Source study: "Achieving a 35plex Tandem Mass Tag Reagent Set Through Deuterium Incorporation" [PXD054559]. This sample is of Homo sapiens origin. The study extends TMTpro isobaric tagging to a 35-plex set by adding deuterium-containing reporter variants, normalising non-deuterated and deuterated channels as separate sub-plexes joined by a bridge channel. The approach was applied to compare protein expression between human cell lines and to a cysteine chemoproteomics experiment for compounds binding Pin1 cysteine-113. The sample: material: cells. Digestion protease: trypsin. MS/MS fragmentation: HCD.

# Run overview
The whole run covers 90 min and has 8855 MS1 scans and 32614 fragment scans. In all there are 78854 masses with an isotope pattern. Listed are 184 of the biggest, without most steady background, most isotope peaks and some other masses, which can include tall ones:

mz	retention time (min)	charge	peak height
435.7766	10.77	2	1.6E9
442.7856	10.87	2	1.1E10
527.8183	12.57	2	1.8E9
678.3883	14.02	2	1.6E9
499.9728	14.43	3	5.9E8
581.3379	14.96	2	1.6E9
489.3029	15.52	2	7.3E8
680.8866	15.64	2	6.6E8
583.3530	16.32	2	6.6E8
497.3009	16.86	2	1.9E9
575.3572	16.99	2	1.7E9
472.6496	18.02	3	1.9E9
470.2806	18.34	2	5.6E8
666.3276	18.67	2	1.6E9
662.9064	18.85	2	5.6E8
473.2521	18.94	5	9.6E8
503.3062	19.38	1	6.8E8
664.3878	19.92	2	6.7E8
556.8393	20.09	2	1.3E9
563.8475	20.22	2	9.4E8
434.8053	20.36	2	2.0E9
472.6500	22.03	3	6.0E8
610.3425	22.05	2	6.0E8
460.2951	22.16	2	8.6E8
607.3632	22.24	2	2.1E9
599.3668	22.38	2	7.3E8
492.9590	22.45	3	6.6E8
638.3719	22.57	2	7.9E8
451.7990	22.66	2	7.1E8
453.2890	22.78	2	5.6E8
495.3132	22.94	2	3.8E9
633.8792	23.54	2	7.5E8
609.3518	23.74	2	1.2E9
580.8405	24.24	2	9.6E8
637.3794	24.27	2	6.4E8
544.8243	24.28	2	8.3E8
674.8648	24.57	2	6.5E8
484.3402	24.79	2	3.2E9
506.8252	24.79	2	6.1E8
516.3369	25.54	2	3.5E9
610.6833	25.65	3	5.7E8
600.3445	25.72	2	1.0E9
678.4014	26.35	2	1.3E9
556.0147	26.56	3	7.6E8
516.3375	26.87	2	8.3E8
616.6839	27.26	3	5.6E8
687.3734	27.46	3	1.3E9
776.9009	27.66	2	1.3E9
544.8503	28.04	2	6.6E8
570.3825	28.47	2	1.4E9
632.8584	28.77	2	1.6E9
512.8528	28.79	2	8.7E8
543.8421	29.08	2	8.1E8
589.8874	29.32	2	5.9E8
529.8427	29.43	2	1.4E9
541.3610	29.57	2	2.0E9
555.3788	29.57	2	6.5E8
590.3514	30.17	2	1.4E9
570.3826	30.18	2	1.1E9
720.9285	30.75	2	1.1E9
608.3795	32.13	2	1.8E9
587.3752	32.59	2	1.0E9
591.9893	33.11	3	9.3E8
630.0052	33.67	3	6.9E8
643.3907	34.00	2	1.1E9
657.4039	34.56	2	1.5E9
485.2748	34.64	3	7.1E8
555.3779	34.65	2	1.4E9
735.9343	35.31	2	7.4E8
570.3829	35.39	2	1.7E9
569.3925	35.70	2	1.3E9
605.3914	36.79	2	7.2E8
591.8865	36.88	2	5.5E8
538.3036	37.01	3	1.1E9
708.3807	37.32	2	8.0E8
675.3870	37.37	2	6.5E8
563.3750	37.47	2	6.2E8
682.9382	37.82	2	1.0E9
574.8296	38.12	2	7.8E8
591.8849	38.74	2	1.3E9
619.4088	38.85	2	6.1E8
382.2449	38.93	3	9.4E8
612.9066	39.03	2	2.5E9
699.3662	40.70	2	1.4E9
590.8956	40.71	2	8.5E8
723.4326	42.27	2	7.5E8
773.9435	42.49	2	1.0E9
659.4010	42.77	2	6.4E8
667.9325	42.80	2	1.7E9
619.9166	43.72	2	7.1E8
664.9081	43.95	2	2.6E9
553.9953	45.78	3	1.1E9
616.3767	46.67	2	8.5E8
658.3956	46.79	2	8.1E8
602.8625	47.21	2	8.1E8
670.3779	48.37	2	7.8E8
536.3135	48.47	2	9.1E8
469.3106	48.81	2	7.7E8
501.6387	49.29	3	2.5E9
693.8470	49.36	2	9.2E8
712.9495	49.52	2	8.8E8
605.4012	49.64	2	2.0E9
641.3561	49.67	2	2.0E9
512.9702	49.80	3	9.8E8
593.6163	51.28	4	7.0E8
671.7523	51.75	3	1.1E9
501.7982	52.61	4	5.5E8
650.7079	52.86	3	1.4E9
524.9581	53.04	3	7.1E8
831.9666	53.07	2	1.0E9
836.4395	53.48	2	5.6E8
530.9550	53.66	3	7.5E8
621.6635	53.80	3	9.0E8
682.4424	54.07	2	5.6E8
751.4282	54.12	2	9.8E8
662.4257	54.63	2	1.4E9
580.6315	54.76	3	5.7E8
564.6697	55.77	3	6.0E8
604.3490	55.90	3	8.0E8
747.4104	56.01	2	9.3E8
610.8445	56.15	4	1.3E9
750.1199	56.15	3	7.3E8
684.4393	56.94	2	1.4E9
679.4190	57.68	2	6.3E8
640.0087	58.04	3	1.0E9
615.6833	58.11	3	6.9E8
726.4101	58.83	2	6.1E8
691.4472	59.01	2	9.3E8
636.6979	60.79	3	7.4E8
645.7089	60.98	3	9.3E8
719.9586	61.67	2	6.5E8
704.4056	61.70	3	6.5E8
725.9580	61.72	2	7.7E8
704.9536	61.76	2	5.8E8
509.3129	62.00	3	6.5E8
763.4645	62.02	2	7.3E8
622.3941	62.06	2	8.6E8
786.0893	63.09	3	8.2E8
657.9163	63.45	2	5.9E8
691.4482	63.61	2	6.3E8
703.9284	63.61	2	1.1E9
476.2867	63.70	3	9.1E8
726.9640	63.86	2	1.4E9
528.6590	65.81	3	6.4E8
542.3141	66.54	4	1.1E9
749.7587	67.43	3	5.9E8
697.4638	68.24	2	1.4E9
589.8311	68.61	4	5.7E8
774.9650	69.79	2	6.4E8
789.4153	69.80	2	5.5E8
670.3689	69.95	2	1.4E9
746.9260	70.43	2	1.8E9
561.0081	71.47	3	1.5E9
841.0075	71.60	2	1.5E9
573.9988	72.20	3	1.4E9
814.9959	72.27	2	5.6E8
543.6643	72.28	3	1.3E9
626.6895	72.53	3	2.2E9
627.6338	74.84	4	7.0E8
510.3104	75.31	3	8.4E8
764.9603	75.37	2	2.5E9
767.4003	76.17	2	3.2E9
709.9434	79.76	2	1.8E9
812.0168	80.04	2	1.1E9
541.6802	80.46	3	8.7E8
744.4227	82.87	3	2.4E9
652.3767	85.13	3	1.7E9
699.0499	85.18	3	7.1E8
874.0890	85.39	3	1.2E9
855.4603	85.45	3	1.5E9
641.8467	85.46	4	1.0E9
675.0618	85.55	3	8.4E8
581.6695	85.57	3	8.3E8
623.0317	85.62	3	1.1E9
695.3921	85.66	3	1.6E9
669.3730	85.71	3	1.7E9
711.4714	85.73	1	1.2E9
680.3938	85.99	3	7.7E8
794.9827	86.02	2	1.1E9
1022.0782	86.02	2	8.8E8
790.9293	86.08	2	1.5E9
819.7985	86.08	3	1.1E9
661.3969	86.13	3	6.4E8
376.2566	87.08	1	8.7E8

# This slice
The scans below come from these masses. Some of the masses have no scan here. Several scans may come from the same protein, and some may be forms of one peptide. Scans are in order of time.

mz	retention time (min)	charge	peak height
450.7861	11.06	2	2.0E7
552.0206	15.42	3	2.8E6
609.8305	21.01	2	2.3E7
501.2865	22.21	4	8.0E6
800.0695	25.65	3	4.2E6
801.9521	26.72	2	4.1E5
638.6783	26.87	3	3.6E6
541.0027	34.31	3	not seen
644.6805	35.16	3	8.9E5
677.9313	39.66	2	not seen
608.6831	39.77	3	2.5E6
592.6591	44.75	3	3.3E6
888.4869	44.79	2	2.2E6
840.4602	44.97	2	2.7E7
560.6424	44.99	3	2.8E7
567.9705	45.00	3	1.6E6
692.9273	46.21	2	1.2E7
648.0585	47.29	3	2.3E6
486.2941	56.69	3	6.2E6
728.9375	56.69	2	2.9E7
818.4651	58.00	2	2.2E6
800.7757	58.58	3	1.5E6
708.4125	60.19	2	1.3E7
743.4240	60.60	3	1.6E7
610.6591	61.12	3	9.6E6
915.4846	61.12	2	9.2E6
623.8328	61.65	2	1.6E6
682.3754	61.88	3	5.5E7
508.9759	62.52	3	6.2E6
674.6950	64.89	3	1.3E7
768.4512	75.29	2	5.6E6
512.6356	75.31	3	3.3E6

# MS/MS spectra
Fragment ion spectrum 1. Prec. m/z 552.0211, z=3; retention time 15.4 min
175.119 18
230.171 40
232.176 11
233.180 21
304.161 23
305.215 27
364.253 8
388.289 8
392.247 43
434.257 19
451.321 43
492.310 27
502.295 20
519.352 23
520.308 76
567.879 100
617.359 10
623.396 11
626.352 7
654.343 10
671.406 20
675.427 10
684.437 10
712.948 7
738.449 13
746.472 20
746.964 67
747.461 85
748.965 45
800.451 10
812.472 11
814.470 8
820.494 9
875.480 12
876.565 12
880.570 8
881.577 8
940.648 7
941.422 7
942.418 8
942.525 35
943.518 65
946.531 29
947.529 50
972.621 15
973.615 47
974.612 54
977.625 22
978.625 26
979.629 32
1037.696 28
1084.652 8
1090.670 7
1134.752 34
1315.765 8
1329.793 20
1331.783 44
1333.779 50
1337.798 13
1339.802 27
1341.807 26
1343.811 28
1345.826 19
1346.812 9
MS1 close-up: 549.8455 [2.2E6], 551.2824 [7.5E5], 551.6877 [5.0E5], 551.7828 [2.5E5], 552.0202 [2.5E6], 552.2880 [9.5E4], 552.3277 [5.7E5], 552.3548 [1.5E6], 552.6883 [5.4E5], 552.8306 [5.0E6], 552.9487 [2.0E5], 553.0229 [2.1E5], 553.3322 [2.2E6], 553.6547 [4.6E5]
Rank 1: (+304.21)-SQPPGK(+304.21)K(+304.21)
Confidence: 0.99
Interpreted peaks: [(305.215, "whole tag"), (364.253, "a1"), (392.247, "b1"), (451.321, "y1"), (492.310, "a2"), (502.295, "b2-H2O"), (519.352, "y4 2+"), (520.308, "b2"), (567.879, "y5 2+"), (617.359, "b3"), (623.396, "y6-NH3 2+"), (684.437, "internal PPGK(+304.21)"), (940.648, "y3"), (1037.696, "y4"), (1134.752, "y5")]

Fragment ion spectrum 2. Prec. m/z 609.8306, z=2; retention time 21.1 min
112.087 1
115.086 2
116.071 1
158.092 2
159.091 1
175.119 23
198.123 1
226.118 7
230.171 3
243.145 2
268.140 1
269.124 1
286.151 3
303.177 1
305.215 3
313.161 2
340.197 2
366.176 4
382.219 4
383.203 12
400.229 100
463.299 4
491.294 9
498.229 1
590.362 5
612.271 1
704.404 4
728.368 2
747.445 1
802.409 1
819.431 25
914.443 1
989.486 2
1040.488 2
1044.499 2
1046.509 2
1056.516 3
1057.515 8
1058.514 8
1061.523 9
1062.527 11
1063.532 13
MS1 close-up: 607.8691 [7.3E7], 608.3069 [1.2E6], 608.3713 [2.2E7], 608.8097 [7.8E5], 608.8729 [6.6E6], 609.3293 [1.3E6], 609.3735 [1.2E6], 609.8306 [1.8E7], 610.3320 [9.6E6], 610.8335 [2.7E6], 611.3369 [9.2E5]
Rank 1: (+304.21)-WVNDPQR
Confidence: 0.99
Interpreted peaks: [(112.087, "imm. R-NH3"), (158.092, "y1-NH3"), (159.091, "imm. W"), (175.119, "y1"), (198.123, "internal PQ-CO"), (226.118, "internal PQ"), (286.151, "y2-NH3"), (303.177, "y2"), (305.215, "whole tag"), (382.219, "y3-H2O"), (383.203, "y3-NH3"), (400.229, "y3"), (463.299, "a1"), (491.294, "b1"), (498.229, "y4-NH3"), (590.362, "b2"), (612.271, "y5-NH3"), (704.404, "b3"), (728.368, "y6"), (802.409, "b4-NH3"), (819.431, "b4")]

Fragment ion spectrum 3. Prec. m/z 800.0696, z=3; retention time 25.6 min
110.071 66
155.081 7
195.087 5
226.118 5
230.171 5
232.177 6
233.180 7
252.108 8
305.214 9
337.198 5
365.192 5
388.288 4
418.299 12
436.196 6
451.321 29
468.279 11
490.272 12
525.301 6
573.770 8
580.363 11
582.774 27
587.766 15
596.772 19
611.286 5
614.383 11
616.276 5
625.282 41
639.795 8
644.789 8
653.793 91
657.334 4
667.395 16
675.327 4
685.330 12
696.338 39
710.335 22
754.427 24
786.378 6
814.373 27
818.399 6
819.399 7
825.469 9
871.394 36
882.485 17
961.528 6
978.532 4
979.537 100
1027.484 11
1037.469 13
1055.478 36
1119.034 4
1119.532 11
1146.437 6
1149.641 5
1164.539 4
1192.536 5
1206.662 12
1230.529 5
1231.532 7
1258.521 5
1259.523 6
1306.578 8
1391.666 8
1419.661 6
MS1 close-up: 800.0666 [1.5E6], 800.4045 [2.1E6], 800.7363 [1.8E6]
Rank 1: (+304.21)-YGC(+57.02)EGPSHGGLPGASSEK(+304.21)
Confidence: 0.99
Interpreted peaks: [(110.071, "imm. H"), (155.081, "internal GP"), (195.087, "internal HG"), (226.118, "internal PGA"), (252.108, "internal HGG"), (305.214, "whole tag"), (365.192, "internal HGGL"), (436.196, "internal PSHGG"), (451.321, "y1"), (468.279, "b1"), (490.272, "y7 2+"), (525.301, "b2"), (580.363, "y2"), (587.766, "b8-H2O 2+"), (596.772, "b8 2+"), (616.276, "b9-H2O 2+"), (625.282, "b9 2+"), (644.789, "b10-H2O 2+"), (653.793, "b10 2+"), (657.334, "a3"), (667.395, "y3"), (685.330, "b3"), (710.335, "b11 2+"), (754.427, "y4"), (786.378, "a4"), (814.373, "b4"), (825.469, "y5"), (871.394, "b5"), (882.485, "y6"), (961.528, "y7-H2O"), (979.537, "y7"), (1027.484, "a7"), (1037.469, "b7-H2O"), (1055.478, "b7"), (1149.641, "y9"), (1164.539, "a8"), (1192.536, "b8"), (1206.662, "y10"), (1306.578, "b10"), (1391.666, "a11"), (1419.661, "b11")]

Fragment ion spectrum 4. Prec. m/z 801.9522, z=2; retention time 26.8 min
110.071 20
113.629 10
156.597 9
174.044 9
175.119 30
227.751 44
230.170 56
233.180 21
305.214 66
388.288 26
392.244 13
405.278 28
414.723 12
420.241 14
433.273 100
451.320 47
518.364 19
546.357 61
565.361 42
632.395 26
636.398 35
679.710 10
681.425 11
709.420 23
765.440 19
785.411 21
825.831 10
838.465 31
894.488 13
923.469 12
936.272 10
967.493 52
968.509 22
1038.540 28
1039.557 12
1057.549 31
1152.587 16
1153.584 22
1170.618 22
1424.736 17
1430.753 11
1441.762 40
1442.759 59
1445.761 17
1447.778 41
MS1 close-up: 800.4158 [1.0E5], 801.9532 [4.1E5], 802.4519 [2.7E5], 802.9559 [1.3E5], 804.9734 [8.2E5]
Rank 1: (+304.21)-QIYEEANK(+304.21)
Confidence: 0.99
Interpreted peaks: [(305.214, "whole tag"), (405.278, "a1"), (433.273, "b1"), (451.320, "y1"), (518.364, "a2"), (546.357, "b2"), (565.361, "y2"), (636.398, "y3"), (681.425, "a3"), (709.420, "b3"), (765.440, "y4"), (838.465, "b4"), (894.488, "y5"), (967.493, "b5"), (1038.540, "b6"), (1057.549, "y6"), (1152.587, "b7"), (1153.584, "b7 13C"), (1170.618, "y7")]

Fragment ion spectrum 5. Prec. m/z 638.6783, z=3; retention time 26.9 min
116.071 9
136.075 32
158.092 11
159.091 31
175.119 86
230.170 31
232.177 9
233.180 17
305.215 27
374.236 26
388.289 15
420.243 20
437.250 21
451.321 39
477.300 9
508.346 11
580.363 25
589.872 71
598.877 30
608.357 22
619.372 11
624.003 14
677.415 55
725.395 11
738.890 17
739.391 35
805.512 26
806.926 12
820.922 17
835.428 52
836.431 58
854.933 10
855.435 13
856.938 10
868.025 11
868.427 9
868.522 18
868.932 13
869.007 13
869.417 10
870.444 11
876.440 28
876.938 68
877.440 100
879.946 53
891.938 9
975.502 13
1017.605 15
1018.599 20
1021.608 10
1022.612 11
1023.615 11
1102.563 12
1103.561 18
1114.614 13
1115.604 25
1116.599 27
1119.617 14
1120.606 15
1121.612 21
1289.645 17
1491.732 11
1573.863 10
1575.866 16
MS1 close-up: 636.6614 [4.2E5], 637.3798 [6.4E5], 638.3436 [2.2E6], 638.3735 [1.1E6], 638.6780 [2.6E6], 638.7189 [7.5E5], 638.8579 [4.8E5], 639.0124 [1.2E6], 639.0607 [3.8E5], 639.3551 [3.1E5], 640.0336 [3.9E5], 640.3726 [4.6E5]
Rank 1: (+304.21)-TTTWQRPTAEYVR via the M+1 peak
Confidence: 0.55
Interpreted peaks: [(136.075, "imm. Y"), (158.092, "y1-NH3"), (159.091, "imm. W"), (175.119, "y1"), (305.215, "whole tag"), (437.250, "y3"), (580.363, "a3"), (608.357, "b3"), (738.890, "b10 2+"), (739.391, "b10 2+ 13C"), (835.428, "y7"), (836.431, "y7 13C"), (1102.563, "y9-NH3"), (1103.561, "y9-NH3 13C")]

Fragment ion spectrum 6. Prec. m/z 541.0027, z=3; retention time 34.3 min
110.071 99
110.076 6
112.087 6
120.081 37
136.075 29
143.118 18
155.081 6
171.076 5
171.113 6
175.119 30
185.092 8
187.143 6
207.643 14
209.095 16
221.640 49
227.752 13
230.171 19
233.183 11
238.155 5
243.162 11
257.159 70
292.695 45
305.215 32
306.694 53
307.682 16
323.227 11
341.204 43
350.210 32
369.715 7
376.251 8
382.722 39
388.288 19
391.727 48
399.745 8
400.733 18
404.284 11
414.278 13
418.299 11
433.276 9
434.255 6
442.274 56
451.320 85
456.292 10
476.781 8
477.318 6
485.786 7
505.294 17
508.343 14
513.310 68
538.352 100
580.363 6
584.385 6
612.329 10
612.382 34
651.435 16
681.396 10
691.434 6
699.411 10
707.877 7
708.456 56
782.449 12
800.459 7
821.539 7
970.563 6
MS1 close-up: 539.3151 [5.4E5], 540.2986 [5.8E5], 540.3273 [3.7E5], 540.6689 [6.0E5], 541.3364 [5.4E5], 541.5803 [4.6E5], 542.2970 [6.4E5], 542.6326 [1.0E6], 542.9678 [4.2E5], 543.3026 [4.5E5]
Rank 1: (+304.21)-HAVSTLGISK(+304.21)
Confidence: 0.99
Interpreted peaks: [(110.071, "imm. H"), (143.118, "internal AV-CO"), (171.113, "internal AV"), (221.640, "b1 2+"), (257.159, "b2 2+"), (305.215, "whole tag"), (306.694, "b3 2+"), (341.204, "b4-H2O 2+"), (350.210, "b4 2+"), (391.727, "b5-H2O 2+"), (400.733, "b5 2+"), (414.278, "a1"), (442.274, "b1"), (451.320, "y1"), (476.781, "b7-H2O 2+"), (485.786, "b7 2+"), (513.310, "b2"), (538.352, "y2"), (584.385, "a3"), (612.382, "b3"), (651.435, "y3"), (681.396, "b4-H2O"), (691.434, "y4-NH3"), (699.411, "b4"), (708.456, "y4"), (782.449, "b5-H2O"), (800.459, "b5"), (821.539, "y5"), (970.563, "b7")]

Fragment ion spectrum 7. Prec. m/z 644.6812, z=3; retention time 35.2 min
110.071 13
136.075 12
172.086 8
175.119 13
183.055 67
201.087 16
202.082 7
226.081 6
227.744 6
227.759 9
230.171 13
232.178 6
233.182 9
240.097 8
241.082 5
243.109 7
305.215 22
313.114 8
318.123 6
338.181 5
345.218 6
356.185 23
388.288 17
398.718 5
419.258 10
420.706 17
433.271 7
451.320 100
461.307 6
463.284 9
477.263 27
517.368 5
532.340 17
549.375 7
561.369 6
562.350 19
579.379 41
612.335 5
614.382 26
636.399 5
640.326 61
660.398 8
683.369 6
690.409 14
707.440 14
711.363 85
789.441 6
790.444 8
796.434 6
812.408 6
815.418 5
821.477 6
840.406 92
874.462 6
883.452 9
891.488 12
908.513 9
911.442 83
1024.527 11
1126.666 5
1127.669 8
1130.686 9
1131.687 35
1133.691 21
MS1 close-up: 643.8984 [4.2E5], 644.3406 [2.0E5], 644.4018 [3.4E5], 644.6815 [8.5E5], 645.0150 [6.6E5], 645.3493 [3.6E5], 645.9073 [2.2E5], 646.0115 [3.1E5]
Rank 1: (+304.21)-GDYAEALSNQQK(+304.21)
Confidence: 0.99
Interpreted peaks: [(136.075, "imm. Y"), (201.087, "internal AE"), (202.082, "internal SN"), (243.109, "internal NQ"), (305.215, "whole tag"), (451.320, "y1"), (477.263, "b2"), (561.369, "y2-H2O"), (562.350, "y2-NH3"), (579.379, "y2"), (612.335, "a3"), (640.326, "b3"), (683.369, "a4"), (690.409, "y3-NH3"), (707.440, "y3"), (711.363, "b4"), (812.408, "a5"), (821.477, "y4"), (840.406, "b5"), (883.452, "a6"), (891.488, "y5-NH3"), (908.513, "y5"), (911.442, "b6"), (1024.527, "b7")]

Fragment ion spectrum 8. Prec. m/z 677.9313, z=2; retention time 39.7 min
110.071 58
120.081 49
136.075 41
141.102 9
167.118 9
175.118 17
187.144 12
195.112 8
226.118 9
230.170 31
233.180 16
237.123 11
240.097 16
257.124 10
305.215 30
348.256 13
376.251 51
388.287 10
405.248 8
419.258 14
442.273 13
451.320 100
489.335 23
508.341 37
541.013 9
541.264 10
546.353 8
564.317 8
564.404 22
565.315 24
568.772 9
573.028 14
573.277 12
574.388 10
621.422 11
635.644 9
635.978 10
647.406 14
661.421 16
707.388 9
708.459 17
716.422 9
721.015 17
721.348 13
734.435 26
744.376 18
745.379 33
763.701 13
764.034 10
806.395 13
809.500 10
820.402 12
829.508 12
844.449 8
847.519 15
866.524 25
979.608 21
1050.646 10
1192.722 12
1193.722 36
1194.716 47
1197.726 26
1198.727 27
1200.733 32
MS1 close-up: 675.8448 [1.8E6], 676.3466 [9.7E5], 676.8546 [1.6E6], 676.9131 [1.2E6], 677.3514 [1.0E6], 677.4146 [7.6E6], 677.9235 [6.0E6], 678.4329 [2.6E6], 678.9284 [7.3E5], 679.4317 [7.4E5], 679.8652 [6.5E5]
Rank 1: (+304.21)-ALGTSIGK(+304.21)
Confidence: 0.99
Interpreted peaks: [(305.215, "whole tag"), (348.256, "a1"), (376.251, "b1"), (451.320, "y1"), (489.335, "b2"), (508.341, "y2"), (546.353, "b3"), (621.422, "y3"), (647.406, "b4"), (708.459, "y4"), (716.422, "b5-H2O"), (734.435, "b5"), (809.500, "y5"), (829.508, "b6-H2O"), (847.519, "b6"), (866.524, "y6"), (979.608, "y7")]

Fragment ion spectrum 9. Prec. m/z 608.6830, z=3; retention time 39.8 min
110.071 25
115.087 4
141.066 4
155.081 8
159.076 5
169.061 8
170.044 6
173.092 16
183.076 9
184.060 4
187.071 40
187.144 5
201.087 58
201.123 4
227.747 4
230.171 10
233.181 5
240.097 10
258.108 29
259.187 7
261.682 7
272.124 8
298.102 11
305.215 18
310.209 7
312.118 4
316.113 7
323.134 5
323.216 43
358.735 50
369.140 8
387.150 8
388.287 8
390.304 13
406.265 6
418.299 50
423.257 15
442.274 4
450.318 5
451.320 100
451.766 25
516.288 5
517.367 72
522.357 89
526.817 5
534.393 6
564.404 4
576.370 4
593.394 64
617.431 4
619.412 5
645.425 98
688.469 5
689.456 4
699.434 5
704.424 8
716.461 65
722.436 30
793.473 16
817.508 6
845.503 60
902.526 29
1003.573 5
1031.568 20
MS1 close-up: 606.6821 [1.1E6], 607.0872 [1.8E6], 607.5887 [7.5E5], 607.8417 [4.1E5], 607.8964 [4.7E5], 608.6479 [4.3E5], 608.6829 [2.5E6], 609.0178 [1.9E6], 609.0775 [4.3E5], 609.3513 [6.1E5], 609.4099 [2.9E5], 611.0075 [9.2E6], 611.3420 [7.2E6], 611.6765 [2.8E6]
Rank 1: (+304.21)-IVQAEGEAEAAK(+304.21)
Confidence: 0.99
Interpreted peaks: [(159.076, "internal EG-CO"), (169.061, "internal EG-H2O"), (173.092, "internal AE-CO"), (183.076, "internal AE-H2O"), (187.071, "internal EG"), (201.087, "internal AE"), (240.097, "internal AEG-H2O"), (258.108, "internal AEG"), (261.682, "y2 2+"), (272.124, "internal AEA"), (298.102, "internal EGE-H2O"), (305.215, "whole tag"), (316.113, "internal EGE"), (387.150, "internal AEGE"), (390.304, "a1"), (418.299, "b1"), (451.320, "y1"), (517.367, "b2"), (522.357, "y2"), (576.370, "y3-NH3"), (593.394, "y3"), (617.431, "a3"), (645.425, "b3"), (688.469, "a4"), (699.434, "b4-NH3"), (704.424, "y4-H2O"), (716.461, "b4"), (722.436, "y4"), (793.473, "y5"), (817.508, "a5"), (845.503, "b5"), (902.526, "b6"), (1003.573, "a7"), (1031.568, "b7")]

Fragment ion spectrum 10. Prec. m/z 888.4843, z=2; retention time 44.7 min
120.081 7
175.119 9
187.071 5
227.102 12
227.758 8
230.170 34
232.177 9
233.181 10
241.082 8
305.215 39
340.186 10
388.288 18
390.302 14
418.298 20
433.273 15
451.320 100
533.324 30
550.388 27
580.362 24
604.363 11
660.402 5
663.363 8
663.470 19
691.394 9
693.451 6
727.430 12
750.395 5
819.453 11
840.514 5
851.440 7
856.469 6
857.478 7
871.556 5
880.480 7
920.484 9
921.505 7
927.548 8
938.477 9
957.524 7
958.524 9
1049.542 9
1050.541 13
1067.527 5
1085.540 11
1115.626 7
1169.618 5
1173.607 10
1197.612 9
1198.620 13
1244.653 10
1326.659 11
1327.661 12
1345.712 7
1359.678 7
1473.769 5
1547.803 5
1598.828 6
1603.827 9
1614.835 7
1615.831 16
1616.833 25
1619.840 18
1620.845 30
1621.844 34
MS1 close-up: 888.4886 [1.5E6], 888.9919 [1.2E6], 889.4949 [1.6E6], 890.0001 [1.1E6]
Rank 1: (+304.21)-IDASQTEFEK(+304.21)
Confidence: 0.99
Interpreted peaks: [(120.081, "imm. F"), (305.215, "whole tag"), (390.302, "a1"), (418.298, "b1"), (451.320, "y1"), (533.324, "b2"), (580.362, "y2"), (604.363, "b3"), (691.394, "b4"), (727.430, "y3"), (819.453, "b5"), (856.469, "y4"), (857.478, "y4 13C"), (957.524, "y5"), (1049.542, "b7")]

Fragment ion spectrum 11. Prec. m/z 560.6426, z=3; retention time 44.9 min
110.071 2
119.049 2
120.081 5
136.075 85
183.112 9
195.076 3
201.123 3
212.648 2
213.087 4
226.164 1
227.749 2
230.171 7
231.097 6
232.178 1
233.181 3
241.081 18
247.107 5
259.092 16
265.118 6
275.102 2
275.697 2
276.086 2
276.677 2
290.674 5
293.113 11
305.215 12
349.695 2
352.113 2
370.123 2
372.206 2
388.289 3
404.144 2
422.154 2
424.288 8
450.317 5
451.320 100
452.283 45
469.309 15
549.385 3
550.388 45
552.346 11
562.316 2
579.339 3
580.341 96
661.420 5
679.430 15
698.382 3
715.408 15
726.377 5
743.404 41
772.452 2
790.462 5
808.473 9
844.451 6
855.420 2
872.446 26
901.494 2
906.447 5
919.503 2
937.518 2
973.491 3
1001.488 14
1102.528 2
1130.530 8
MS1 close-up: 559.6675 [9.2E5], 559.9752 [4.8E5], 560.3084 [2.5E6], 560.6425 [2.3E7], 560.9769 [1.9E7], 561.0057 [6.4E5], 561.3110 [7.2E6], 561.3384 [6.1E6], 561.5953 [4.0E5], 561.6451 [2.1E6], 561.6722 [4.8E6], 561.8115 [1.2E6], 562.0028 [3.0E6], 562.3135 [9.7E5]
Rank 1: (+304.21)-FQYEEEVK(+304.21)
Confidence: 0.99
Interpreted peaks: [(120.081, "imm. F"), (136.075, "imm. Y"), (226.164, "y1 2+"), (231.097, "internal EE-CO"), (241.081, "internal EE-H2O"), (259.092, "internal EE"), (265.118, "internal YE-CO"), (275.102, "internal YE-H2O"), (275.697, "y2 2+"), (293.113, "internal YE"), (305.215, "whole tag"), (404.144, "internal YEE-H2O"), (422.154, "internal YEE"), (424.288, "a1"), (451.320, "y1"), (452.283, "b1"), (550.388, "y2"), (552.346, "a2"), (580.341, "b2"), (661.420, "y3-H2O"), (679.430, "y3"), (715.408, "a3"), (726.377, "b3-NH3"), (743.404, "b3"), (790.462, "y4-H2O"), (808.473, "y4"), (844.451, "a4"), (855.420, "b4-NH3"), (872.446, "b4"), (919.503, "y5-H2O"), (937.518, "y5"), (973.491, "a5"), (1001.488, "b5"), (1130.530, "b6")]

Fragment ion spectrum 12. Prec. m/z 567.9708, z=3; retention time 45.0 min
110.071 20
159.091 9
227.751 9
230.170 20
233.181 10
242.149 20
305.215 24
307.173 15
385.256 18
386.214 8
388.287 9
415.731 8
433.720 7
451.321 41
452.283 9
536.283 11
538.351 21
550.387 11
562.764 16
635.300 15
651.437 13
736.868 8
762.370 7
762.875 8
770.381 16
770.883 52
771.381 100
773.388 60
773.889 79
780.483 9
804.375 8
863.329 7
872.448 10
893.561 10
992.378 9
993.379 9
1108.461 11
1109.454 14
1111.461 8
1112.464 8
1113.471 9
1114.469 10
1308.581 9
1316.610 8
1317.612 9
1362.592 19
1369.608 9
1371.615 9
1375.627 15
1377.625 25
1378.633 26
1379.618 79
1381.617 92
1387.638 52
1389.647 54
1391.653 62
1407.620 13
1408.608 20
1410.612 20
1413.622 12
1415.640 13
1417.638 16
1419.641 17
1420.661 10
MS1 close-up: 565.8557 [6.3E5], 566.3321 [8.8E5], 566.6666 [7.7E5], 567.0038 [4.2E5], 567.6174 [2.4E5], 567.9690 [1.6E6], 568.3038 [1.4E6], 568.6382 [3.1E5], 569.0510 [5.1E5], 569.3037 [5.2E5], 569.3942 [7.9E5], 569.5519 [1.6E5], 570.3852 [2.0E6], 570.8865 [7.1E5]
Rank 1: (+304.21)-FQYEEEVK(+304.21) plus a sodium ion in place of a proton (+21.982 Da), site not determined
Confidence: 0.35
Interpreted peaks: [(305.215, "whole tag"), (415.731, "y4 2+"), (451.321, "y1"), (452.283, "b1"), (550.387, "y2"), (872.448, "b4")]

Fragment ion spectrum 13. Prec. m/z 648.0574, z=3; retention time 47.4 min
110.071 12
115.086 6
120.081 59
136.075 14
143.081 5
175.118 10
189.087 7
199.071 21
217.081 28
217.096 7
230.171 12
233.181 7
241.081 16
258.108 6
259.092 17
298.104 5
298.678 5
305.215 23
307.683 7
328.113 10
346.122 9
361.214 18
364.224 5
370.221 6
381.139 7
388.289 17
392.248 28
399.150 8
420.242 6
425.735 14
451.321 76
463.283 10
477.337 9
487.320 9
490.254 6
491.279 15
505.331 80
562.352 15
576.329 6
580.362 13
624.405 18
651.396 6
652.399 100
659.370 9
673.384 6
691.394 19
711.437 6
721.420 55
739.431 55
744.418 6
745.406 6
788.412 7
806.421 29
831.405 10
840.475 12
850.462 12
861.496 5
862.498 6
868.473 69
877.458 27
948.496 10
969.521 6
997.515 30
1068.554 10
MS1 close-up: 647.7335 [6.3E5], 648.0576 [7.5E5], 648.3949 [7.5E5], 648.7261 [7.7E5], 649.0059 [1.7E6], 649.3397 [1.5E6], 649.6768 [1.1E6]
Rank 1: (+304.21)-AHTLILQPPSEK(+304.21)
Confidence: 0.65
Not ruled out: (+304.21)-SPSK(+304.21)QAPGEK(+304.21) via the M+1 peak [0.05]
Interpreted peaks for the first candidate: [(110.071, "imm. H"), (298.678, "b3-H2O 2+"), (305.215, "whole tag"), (307.683, "b3 2+"), (364.224, "b4 2+"), (451.321, "y1"), (562.352, "y2-H2O"), (580.362, "y2"), (861.496, "y5")]

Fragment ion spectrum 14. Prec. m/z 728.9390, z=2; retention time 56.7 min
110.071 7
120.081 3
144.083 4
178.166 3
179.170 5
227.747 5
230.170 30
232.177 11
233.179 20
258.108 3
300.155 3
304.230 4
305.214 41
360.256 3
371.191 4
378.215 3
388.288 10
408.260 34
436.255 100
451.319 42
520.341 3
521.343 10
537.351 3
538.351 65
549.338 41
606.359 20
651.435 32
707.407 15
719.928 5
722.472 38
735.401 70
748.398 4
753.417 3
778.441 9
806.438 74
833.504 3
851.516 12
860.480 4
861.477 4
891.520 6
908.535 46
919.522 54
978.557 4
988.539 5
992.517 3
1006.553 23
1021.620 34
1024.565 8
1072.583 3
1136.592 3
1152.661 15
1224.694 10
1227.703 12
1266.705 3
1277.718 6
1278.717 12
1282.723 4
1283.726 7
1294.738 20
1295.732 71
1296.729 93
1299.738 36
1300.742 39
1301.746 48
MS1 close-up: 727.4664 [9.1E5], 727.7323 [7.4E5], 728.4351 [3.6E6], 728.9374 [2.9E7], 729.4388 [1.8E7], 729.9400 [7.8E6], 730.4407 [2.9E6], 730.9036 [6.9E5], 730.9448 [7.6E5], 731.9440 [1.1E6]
Rank 1: (+304.21)-MLGEALSK(+304.21)
Confidence: 0.99
Interpreted peaks: [(258.108, "internal GEA"), (300.155, "internal LGE"), (305.214, "whole tag"), (371.191, "internal LGEA"), (408.260, "a1"), (436.255, "b1"), (451.319, "y1"), (520.341, "y2-H2O"), (521.343, "a2"), (538.351, "y2"), (549.338, "b2"), (606.359, "b3"), (651.435, "y3"), (707.407, "a4"), (719.928, "precursor-H2O 2+"), (722.472, "y4"), (735.401, "b4"), (778.441, "a5"), (806.438, "b5"), (833.504, "y5-H2O"), (851.516, "y5"), (908.535, "y6"), (919.522, "b6"), (978.557, "a7"), (988.539, "b7-H2O"), (1006.553, "b7"), (1021.620, "y7")]

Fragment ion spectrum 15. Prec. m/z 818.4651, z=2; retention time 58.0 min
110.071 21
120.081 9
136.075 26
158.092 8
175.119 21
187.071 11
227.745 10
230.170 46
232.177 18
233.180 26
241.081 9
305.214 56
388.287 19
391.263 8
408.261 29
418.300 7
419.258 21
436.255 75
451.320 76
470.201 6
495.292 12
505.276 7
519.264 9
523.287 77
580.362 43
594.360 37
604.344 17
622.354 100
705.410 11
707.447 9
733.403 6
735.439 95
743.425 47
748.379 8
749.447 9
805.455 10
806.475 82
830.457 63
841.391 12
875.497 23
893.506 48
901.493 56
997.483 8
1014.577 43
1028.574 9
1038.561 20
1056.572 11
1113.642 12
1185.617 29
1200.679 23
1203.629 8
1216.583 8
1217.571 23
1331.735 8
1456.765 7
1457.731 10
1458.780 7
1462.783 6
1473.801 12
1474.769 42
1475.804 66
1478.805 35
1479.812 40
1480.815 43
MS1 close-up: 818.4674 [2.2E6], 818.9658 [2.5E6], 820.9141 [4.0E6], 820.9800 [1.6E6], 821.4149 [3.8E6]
Rank 1: (+304.21)-MSVLASYEK(+304.21)
Confidence: 0.99
Interpreted peaks: [(136.075, "imm. Y"), (305.214, "whole tag"), (408.261, "a1"), (436.255, "b1"), (451.320, "y1"), (495.292, "a2"), (505.276, "b2-H2O"), (523.287, "b2"), (580.362, "y2"), (594.360, "a3"), (604.344, "b3-H2O"), (622.354, "b3"), (707.447, "a4"), (735.439, "b4"), (743.425, "y3"), (806.475, "b5"), (830.457, "y4"), (875.497, "b6-H2O"), (893.506, "b6"), (901.493, "y5"), (1014.577, "y6"), (1028.574, "a7"), (1038.561, "b7-H2O"), (1056.572, "b7"), (1113.642, "y7"), (1185.617, "b8"), (1200.679, "y8")]

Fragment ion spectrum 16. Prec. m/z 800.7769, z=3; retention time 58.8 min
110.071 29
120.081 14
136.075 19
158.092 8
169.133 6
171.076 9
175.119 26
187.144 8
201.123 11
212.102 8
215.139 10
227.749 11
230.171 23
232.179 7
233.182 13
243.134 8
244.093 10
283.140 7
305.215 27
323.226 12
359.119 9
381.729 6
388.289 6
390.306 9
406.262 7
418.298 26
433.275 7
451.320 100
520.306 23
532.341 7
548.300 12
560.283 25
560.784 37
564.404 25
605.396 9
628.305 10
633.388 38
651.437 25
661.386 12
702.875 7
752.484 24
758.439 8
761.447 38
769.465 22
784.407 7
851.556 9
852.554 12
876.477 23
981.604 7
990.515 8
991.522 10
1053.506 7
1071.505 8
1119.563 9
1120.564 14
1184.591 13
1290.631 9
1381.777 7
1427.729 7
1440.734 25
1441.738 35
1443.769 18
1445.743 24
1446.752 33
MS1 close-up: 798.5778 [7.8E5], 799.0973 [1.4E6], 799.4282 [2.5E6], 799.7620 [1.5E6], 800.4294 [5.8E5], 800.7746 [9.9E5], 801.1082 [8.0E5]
Rank 1: (+304.21)-TNIQDNESTLEVTSLK(+304.21)
Confidence: 0.99
Interpreted peaks: [(305.215, "whole tag"), (359.119, "internal DNE"), (406.262, "b1"), (451.320, "y1"), (520.306, "b2"), (564.404, "y2"), (605.396, "a3"), (633.388, "b3"), (651.437, "y3"), (752.484, "y4"), (761.447, "b4"), (851.556, "y5"), (876.477, "b5"), (990.515, "b6"), (991.522, "b6 13C"), (1119.563, "b7")]

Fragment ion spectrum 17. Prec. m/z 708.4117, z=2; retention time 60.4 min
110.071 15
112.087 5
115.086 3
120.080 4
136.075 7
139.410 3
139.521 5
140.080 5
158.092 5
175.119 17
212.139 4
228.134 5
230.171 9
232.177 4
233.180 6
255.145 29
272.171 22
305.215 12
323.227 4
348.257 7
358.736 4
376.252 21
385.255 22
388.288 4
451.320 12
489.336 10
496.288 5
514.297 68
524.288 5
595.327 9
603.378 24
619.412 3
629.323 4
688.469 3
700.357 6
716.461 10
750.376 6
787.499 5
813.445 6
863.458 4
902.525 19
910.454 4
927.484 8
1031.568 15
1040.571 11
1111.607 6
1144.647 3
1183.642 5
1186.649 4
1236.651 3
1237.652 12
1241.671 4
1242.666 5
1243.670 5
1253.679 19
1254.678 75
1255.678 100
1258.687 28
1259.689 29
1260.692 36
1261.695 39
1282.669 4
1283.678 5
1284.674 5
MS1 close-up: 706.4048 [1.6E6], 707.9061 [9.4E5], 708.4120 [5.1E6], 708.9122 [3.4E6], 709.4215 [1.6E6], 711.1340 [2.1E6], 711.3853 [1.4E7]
Rank 1: (+304.21)-AINIADELPR
Confidence: 0.99
Interpreted peaks: [(112.087, "imm. R-NH3"), (158.092, "y1-NH3"), (175.119, "y1"), (255.145, "y2-NH3"), (272.171, "y2"), (305.215, "whole tag"), (348.257, "a1"), (376.252, "b1"), (385.255, "y3"), (489.336, "b2"), (496.288, "y4-H2O"), (514.297, "y4"), (603.378, "b3"), (629.323, "y5"), (688.469, "a4"), (700.357, "y6"), (716.461, "b4"), (787.499, "b5"), (813.445, "y7"), (902.525, "b6"), (910.454, "y8-NH3"), (927.484, "y8"), (1031.568, "b7"), (1040.571, "y9"), (1144.647, "b8")]

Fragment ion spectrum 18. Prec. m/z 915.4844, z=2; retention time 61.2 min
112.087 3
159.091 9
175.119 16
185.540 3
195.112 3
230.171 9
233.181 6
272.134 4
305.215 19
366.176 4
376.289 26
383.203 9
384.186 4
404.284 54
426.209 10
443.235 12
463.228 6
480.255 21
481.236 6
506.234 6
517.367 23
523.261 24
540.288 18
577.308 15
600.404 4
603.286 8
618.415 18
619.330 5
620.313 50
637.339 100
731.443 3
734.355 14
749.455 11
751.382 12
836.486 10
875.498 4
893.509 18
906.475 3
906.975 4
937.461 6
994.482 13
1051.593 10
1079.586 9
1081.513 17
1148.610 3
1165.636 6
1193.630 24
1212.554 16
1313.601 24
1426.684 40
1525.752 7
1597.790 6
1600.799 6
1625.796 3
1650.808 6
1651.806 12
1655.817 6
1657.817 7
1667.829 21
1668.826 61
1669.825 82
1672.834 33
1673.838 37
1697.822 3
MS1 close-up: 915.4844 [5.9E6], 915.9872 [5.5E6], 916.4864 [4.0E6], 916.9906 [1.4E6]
Rank 1: (+304.21)-VLTMSGWNPPPGNR
Confidence: 0.99
Interpreted peaks: [(112.087, "imm. R-NH3"), (159.091, "imm. W"), (175.119, "y1"), (195.112, "internal PP"), (272.134, "y2-NH3"), (305.215, "whole tag"), (366.176, "internal PPGN"), (376.289, "a1"), (404.284, "b1"), (426.209, "y4-NH3"), (443.235, "y4"), (463.228, "internal PPPGN"), (517.367, "b2"), (523.261, "y5-NH3"), (540.288, "y5"), (600.404, "b3-H2O"), (618.415, "b3"), (620.313, "y6-NH3"), (637.339, "y6"), (731.443, "b4-H2O"), (734.355, "y7-NH3"), (749.455, "b4"), (751.382, "y7"), (836.486, "b5"), (875.498, "b6-H2O"), (893.509, "b6"), (906.475, "precursor-H2O 2+"), (906.975, "precursor-NH3 2+"), (937.461, "y8"), (994.482, "y9"), (1051.593, "a7"), (1079.586, "b7"), (1081.513, "y10"), (1165.636, "a8"), (1193.630, "b8"), (1212.554, "y11"), (1313.601, "y12"), (1426.684, "y13")]

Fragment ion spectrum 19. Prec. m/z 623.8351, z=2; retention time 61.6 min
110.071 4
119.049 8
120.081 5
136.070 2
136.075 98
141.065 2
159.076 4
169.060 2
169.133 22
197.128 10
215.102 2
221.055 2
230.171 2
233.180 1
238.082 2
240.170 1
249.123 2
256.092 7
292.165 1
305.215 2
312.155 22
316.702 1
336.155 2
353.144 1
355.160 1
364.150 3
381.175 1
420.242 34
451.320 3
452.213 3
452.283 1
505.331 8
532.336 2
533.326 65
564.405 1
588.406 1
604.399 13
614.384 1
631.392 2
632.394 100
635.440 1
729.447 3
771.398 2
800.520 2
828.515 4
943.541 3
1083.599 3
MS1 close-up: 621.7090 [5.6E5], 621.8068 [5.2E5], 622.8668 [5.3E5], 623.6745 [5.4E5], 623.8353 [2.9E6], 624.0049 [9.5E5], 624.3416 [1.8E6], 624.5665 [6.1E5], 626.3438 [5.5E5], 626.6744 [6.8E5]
Rank 1: no reliable match

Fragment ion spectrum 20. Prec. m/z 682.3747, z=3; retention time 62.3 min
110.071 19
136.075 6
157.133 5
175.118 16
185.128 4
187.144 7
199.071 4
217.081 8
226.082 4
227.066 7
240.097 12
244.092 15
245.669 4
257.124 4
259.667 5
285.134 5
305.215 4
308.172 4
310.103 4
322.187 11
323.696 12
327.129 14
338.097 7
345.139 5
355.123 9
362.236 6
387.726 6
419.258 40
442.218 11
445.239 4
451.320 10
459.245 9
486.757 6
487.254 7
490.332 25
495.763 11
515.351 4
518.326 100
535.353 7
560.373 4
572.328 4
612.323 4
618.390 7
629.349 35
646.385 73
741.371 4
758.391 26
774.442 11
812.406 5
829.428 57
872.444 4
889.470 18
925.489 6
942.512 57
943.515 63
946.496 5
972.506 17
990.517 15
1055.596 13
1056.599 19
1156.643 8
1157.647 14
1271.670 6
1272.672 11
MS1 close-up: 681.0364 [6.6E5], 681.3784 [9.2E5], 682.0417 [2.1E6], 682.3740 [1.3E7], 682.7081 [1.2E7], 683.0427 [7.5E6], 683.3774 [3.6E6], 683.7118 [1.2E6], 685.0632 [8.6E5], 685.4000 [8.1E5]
Rank 1: (+304.21)-GGVQQDTILAEGLHFR
Confidence: 0.99
Interpreted peaks: [(110.071, "imm. H"), (157.133, "internal LA-CO"), (175.118, "y1"), (185.128, "internal LA"), (199.071, "internal DT-H2O"), (217.081, "internal DT"), (244.092, "internal QD"), (257.124, "internal QQ"), (285.134, "internal HF"), (305.215, "whole tag"), (308.172, "internal GLH"), (322.187, "y2"), (327.129, "internal QDT-H2O"), (345.139, "internal QDT"), (362.236, "b1"), (419.258, "b2"), (442.218, "y3-NH3"), (459.245, "y3"), (490.332, "a3"), (518.326, "b3"), (572.328, "y4"), (612.323, "y5-NH3"), (618.390, "a4"), (629.349, "y5"), (646.385, "b4"), (741.371, "y6-NH3"), (758.391, "y6"), (774.442, "b5"), (812.406, "y7-NH3"), (829.428, "y7"), (872.444, "b6-NH3"), (889.470, "b6"), (925.489, "y8-NH3"), (942.512, "y8"), (943.515, "y8 13C"), (972.506, "b7-H2O"), (990.517, "b7"), (1055.596, "y9"), (1156.643, "y10"), (1271.670, "y11")]

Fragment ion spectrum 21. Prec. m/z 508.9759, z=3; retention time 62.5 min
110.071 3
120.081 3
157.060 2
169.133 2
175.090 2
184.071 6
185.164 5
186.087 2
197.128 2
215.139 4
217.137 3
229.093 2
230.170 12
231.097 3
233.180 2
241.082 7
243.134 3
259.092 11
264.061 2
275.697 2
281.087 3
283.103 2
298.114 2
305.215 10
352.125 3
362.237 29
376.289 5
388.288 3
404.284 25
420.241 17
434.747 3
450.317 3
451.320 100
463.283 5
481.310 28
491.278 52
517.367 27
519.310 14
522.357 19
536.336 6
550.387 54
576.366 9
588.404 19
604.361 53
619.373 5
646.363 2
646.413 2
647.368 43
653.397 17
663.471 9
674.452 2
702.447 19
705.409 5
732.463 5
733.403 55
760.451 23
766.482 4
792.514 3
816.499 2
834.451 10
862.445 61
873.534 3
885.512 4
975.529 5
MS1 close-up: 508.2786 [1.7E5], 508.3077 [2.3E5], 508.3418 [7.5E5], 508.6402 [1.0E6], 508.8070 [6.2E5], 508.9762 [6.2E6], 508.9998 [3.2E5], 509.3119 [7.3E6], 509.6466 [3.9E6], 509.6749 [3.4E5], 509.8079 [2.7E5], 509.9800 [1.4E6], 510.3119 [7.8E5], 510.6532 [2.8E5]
Rank 1: (+304.21)-DAIEELVK(+304.21)
Confidence: 0.99
Interpreted peaks: [(215.139, "internal IE-CO"), (231.097, "internal EE-CO"), (241.082, "internal EE-H2O"), (243.134, "internal IE"), (259.092, "internal EE"), (275.697, "y2 2+"), (305.215, "whole tag"), (420.241, "b1"), (451.320, "y1"), (463.283, "a2"), (491.278, "b2"), (550.387, "y2"), (576.366, "a3"), (604.361, "b3"), (663.471, "y3"), (705.409, "a4"), (733.403, "b4"), (792.514, "y4"), (834.451, "a5"), (862.445, "b5"), (975.529, "b6")]

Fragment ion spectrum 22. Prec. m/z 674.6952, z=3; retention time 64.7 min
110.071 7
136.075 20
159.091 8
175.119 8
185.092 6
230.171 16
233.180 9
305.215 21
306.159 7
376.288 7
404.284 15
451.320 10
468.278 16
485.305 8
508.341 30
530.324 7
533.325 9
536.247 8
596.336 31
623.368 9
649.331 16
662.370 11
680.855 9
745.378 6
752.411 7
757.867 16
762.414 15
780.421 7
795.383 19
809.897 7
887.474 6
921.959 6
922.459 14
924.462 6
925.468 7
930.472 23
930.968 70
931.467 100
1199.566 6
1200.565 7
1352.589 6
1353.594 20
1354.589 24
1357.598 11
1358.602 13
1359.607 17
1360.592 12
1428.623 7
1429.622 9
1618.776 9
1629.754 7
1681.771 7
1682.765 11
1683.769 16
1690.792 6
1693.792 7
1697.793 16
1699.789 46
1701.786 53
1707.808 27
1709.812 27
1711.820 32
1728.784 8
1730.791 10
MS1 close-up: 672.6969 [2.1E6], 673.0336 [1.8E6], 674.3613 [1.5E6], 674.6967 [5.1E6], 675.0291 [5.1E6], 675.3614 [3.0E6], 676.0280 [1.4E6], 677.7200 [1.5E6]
Rank 1: no confident match

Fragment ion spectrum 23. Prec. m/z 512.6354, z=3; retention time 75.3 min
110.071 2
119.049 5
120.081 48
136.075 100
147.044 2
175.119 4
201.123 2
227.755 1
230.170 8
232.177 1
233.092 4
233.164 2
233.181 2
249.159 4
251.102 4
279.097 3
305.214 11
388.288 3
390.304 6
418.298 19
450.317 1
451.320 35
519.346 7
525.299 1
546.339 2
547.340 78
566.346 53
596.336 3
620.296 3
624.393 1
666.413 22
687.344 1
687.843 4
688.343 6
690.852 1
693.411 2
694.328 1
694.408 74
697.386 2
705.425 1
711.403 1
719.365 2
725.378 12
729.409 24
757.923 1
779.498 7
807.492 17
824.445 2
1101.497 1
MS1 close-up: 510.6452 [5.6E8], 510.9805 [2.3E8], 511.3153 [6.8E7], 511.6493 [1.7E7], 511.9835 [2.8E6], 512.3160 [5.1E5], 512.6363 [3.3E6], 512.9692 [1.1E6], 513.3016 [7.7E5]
Rank 1: (+304.21)-LEFLYDK(+304.21)
Confidence: 0.99
Interpreted peaks: [(120.081, "imm. F"), (136.075, "imm. Y"), (251.102, "internal YD-CO"), (279.097, "internal YD"), (305.214, "whole tag"), (390.304, "a1"), (418.298, "b1"), (451.320, "y1"), (519.346, "a2"), (547.340, "b2"), (566.346, "y2"), (666.413, "a3"), (694.408, "b3"), (711.403, "y3-H2O"), (729.409, "y3"), (779.498, "a4"), (807.492, "b4")]

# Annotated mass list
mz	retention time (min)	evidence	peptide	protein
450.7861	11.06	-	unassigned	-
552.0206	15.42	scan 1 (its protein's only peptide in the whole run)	(+304.21)-SQPPGK(+304.21)K(+304.21)	BUD13 (rests on one peptide)
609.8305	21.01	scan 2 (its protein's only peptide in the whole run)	(+304.21)-WVNDPQR	GOLPH3L (rests on one peptide)
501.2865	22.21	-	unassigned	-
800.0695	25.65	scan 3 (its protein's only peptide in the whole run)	(+304.21)-YGC(+57.02)EGPSHGGLPGASSEK(+304.21)	NFKB2 (rests on one peptide)
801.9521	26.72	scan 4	(+304.21)-QIYEEANK(+304.21)	CRNKL1
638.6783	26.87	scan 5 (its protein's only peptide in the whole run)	(+304.21)-TTTWQRPTAEYVR via the M+1 peak (uncertain)	WWP2, if the peptide is right (rests on one peptide)
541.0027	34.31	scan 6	(+304.21)-HAVSTLGISK(+304.21)	HSDL1
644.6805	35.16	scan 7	(+304.21)-GDYAEALSNQQK(+304.21)	CLUH
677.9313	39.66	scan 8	(+304.21)-ALGTSIGK(+304.21)	CRNKL1
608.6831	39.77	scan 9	(+304.21)-IVQAEGEAEAAK(+304.21)	PHB2
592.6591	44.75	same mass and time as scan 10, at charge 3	(+304.21)-IDASQTEFEK(+304.21)	SEC31A
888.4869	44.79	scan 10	(+304.21)-IDASQTEFEK(+304.21)	SEC31A
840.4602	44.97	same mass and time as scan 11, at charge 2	(+304.21)-FQYEEEVK(+304.21)	CRNKL1
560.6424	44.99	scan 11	(+304.21)-FQYEEEVK(+304.21)	CRNKL1
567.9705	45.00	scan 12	(+304.21)-FQYEEEVK(+304.21) and a sodium ion in place of a proton (+21.982 Da), position not fixed by the fragments (only a guess)	CRNKL1, if the peptide is right
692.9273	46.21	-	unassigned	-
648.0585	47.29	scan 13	(+304.21)-AHTLILQPPSEK(+304.21) (uncertain)	ATP13A1, if the peptide is right
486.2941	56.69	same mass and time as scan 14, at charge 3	(+304.21)-MLGEALSK(+304.21)	PHB2
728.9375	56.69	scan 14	(+304.21)-MLGEALSK(+304.21)	PHB2
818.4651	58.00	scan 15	(+304.21)-MSVLASYEK(+304.21)	ATP13A1
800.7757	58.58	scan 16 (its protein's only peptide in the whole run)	(+304.21)-TNIQDNESTLEVTSLK(+304.21)	BRIP1 (rests on one peptide)
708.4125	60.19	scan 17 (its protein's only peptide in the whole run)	(+304.21)-AINIADELPR	ABHD11 (rests on one peptide)
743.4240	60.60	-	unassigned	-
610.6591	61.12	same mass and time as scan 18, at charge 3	(+304.21)-VLTMSGWNPPPGNR	CLUH
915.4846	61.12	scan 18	(+304.21)-VLTMSGWNPPPGNR	CLUH
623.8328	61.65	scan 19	unassigned	-
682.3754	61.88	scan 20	(+304.21)-GGVQQDTILAEGLHFR	PHB2
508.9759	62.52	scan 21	(+304.21)-DAIEELVK(+304.21)	MRE11
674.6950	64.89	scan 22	unassigned	-
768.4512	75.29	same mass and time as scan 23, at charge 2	(+304.21)-LEFLYDK(+304.21)	SEC31A
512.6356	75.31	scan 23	(+304.21)-LEFLYDK(+304.21)	SEC31A

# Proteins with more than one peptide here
- Scans 4, 8 and 11: 3 peptides of Crooked neck-like protein 1 (CRNKL1, Q9BZJ0). These scans cover residues 478-485, 595-602 and 733-740 of its 848 residues. Scan 12 may belong here too.
- Scans 7 and 18: 2 peptides of Clustered mitochondria protein homolog (CLUH, O75153). These scans cover residues 217-230 and 1034-1045 of its 1309 residues.
- Scans 9, 14 and 20: 3 peptides of Prohibitin-2 (PHB2, Q99623). These scans cover residues 56-71 and 225-244 of its 299 residues.
- Scans 10 and 23: 2 peptides of Protein transport protein Sec31A (SEC31A, O94979). These scans cover residues 462-471 and 1150-1156 of its 1220 residues.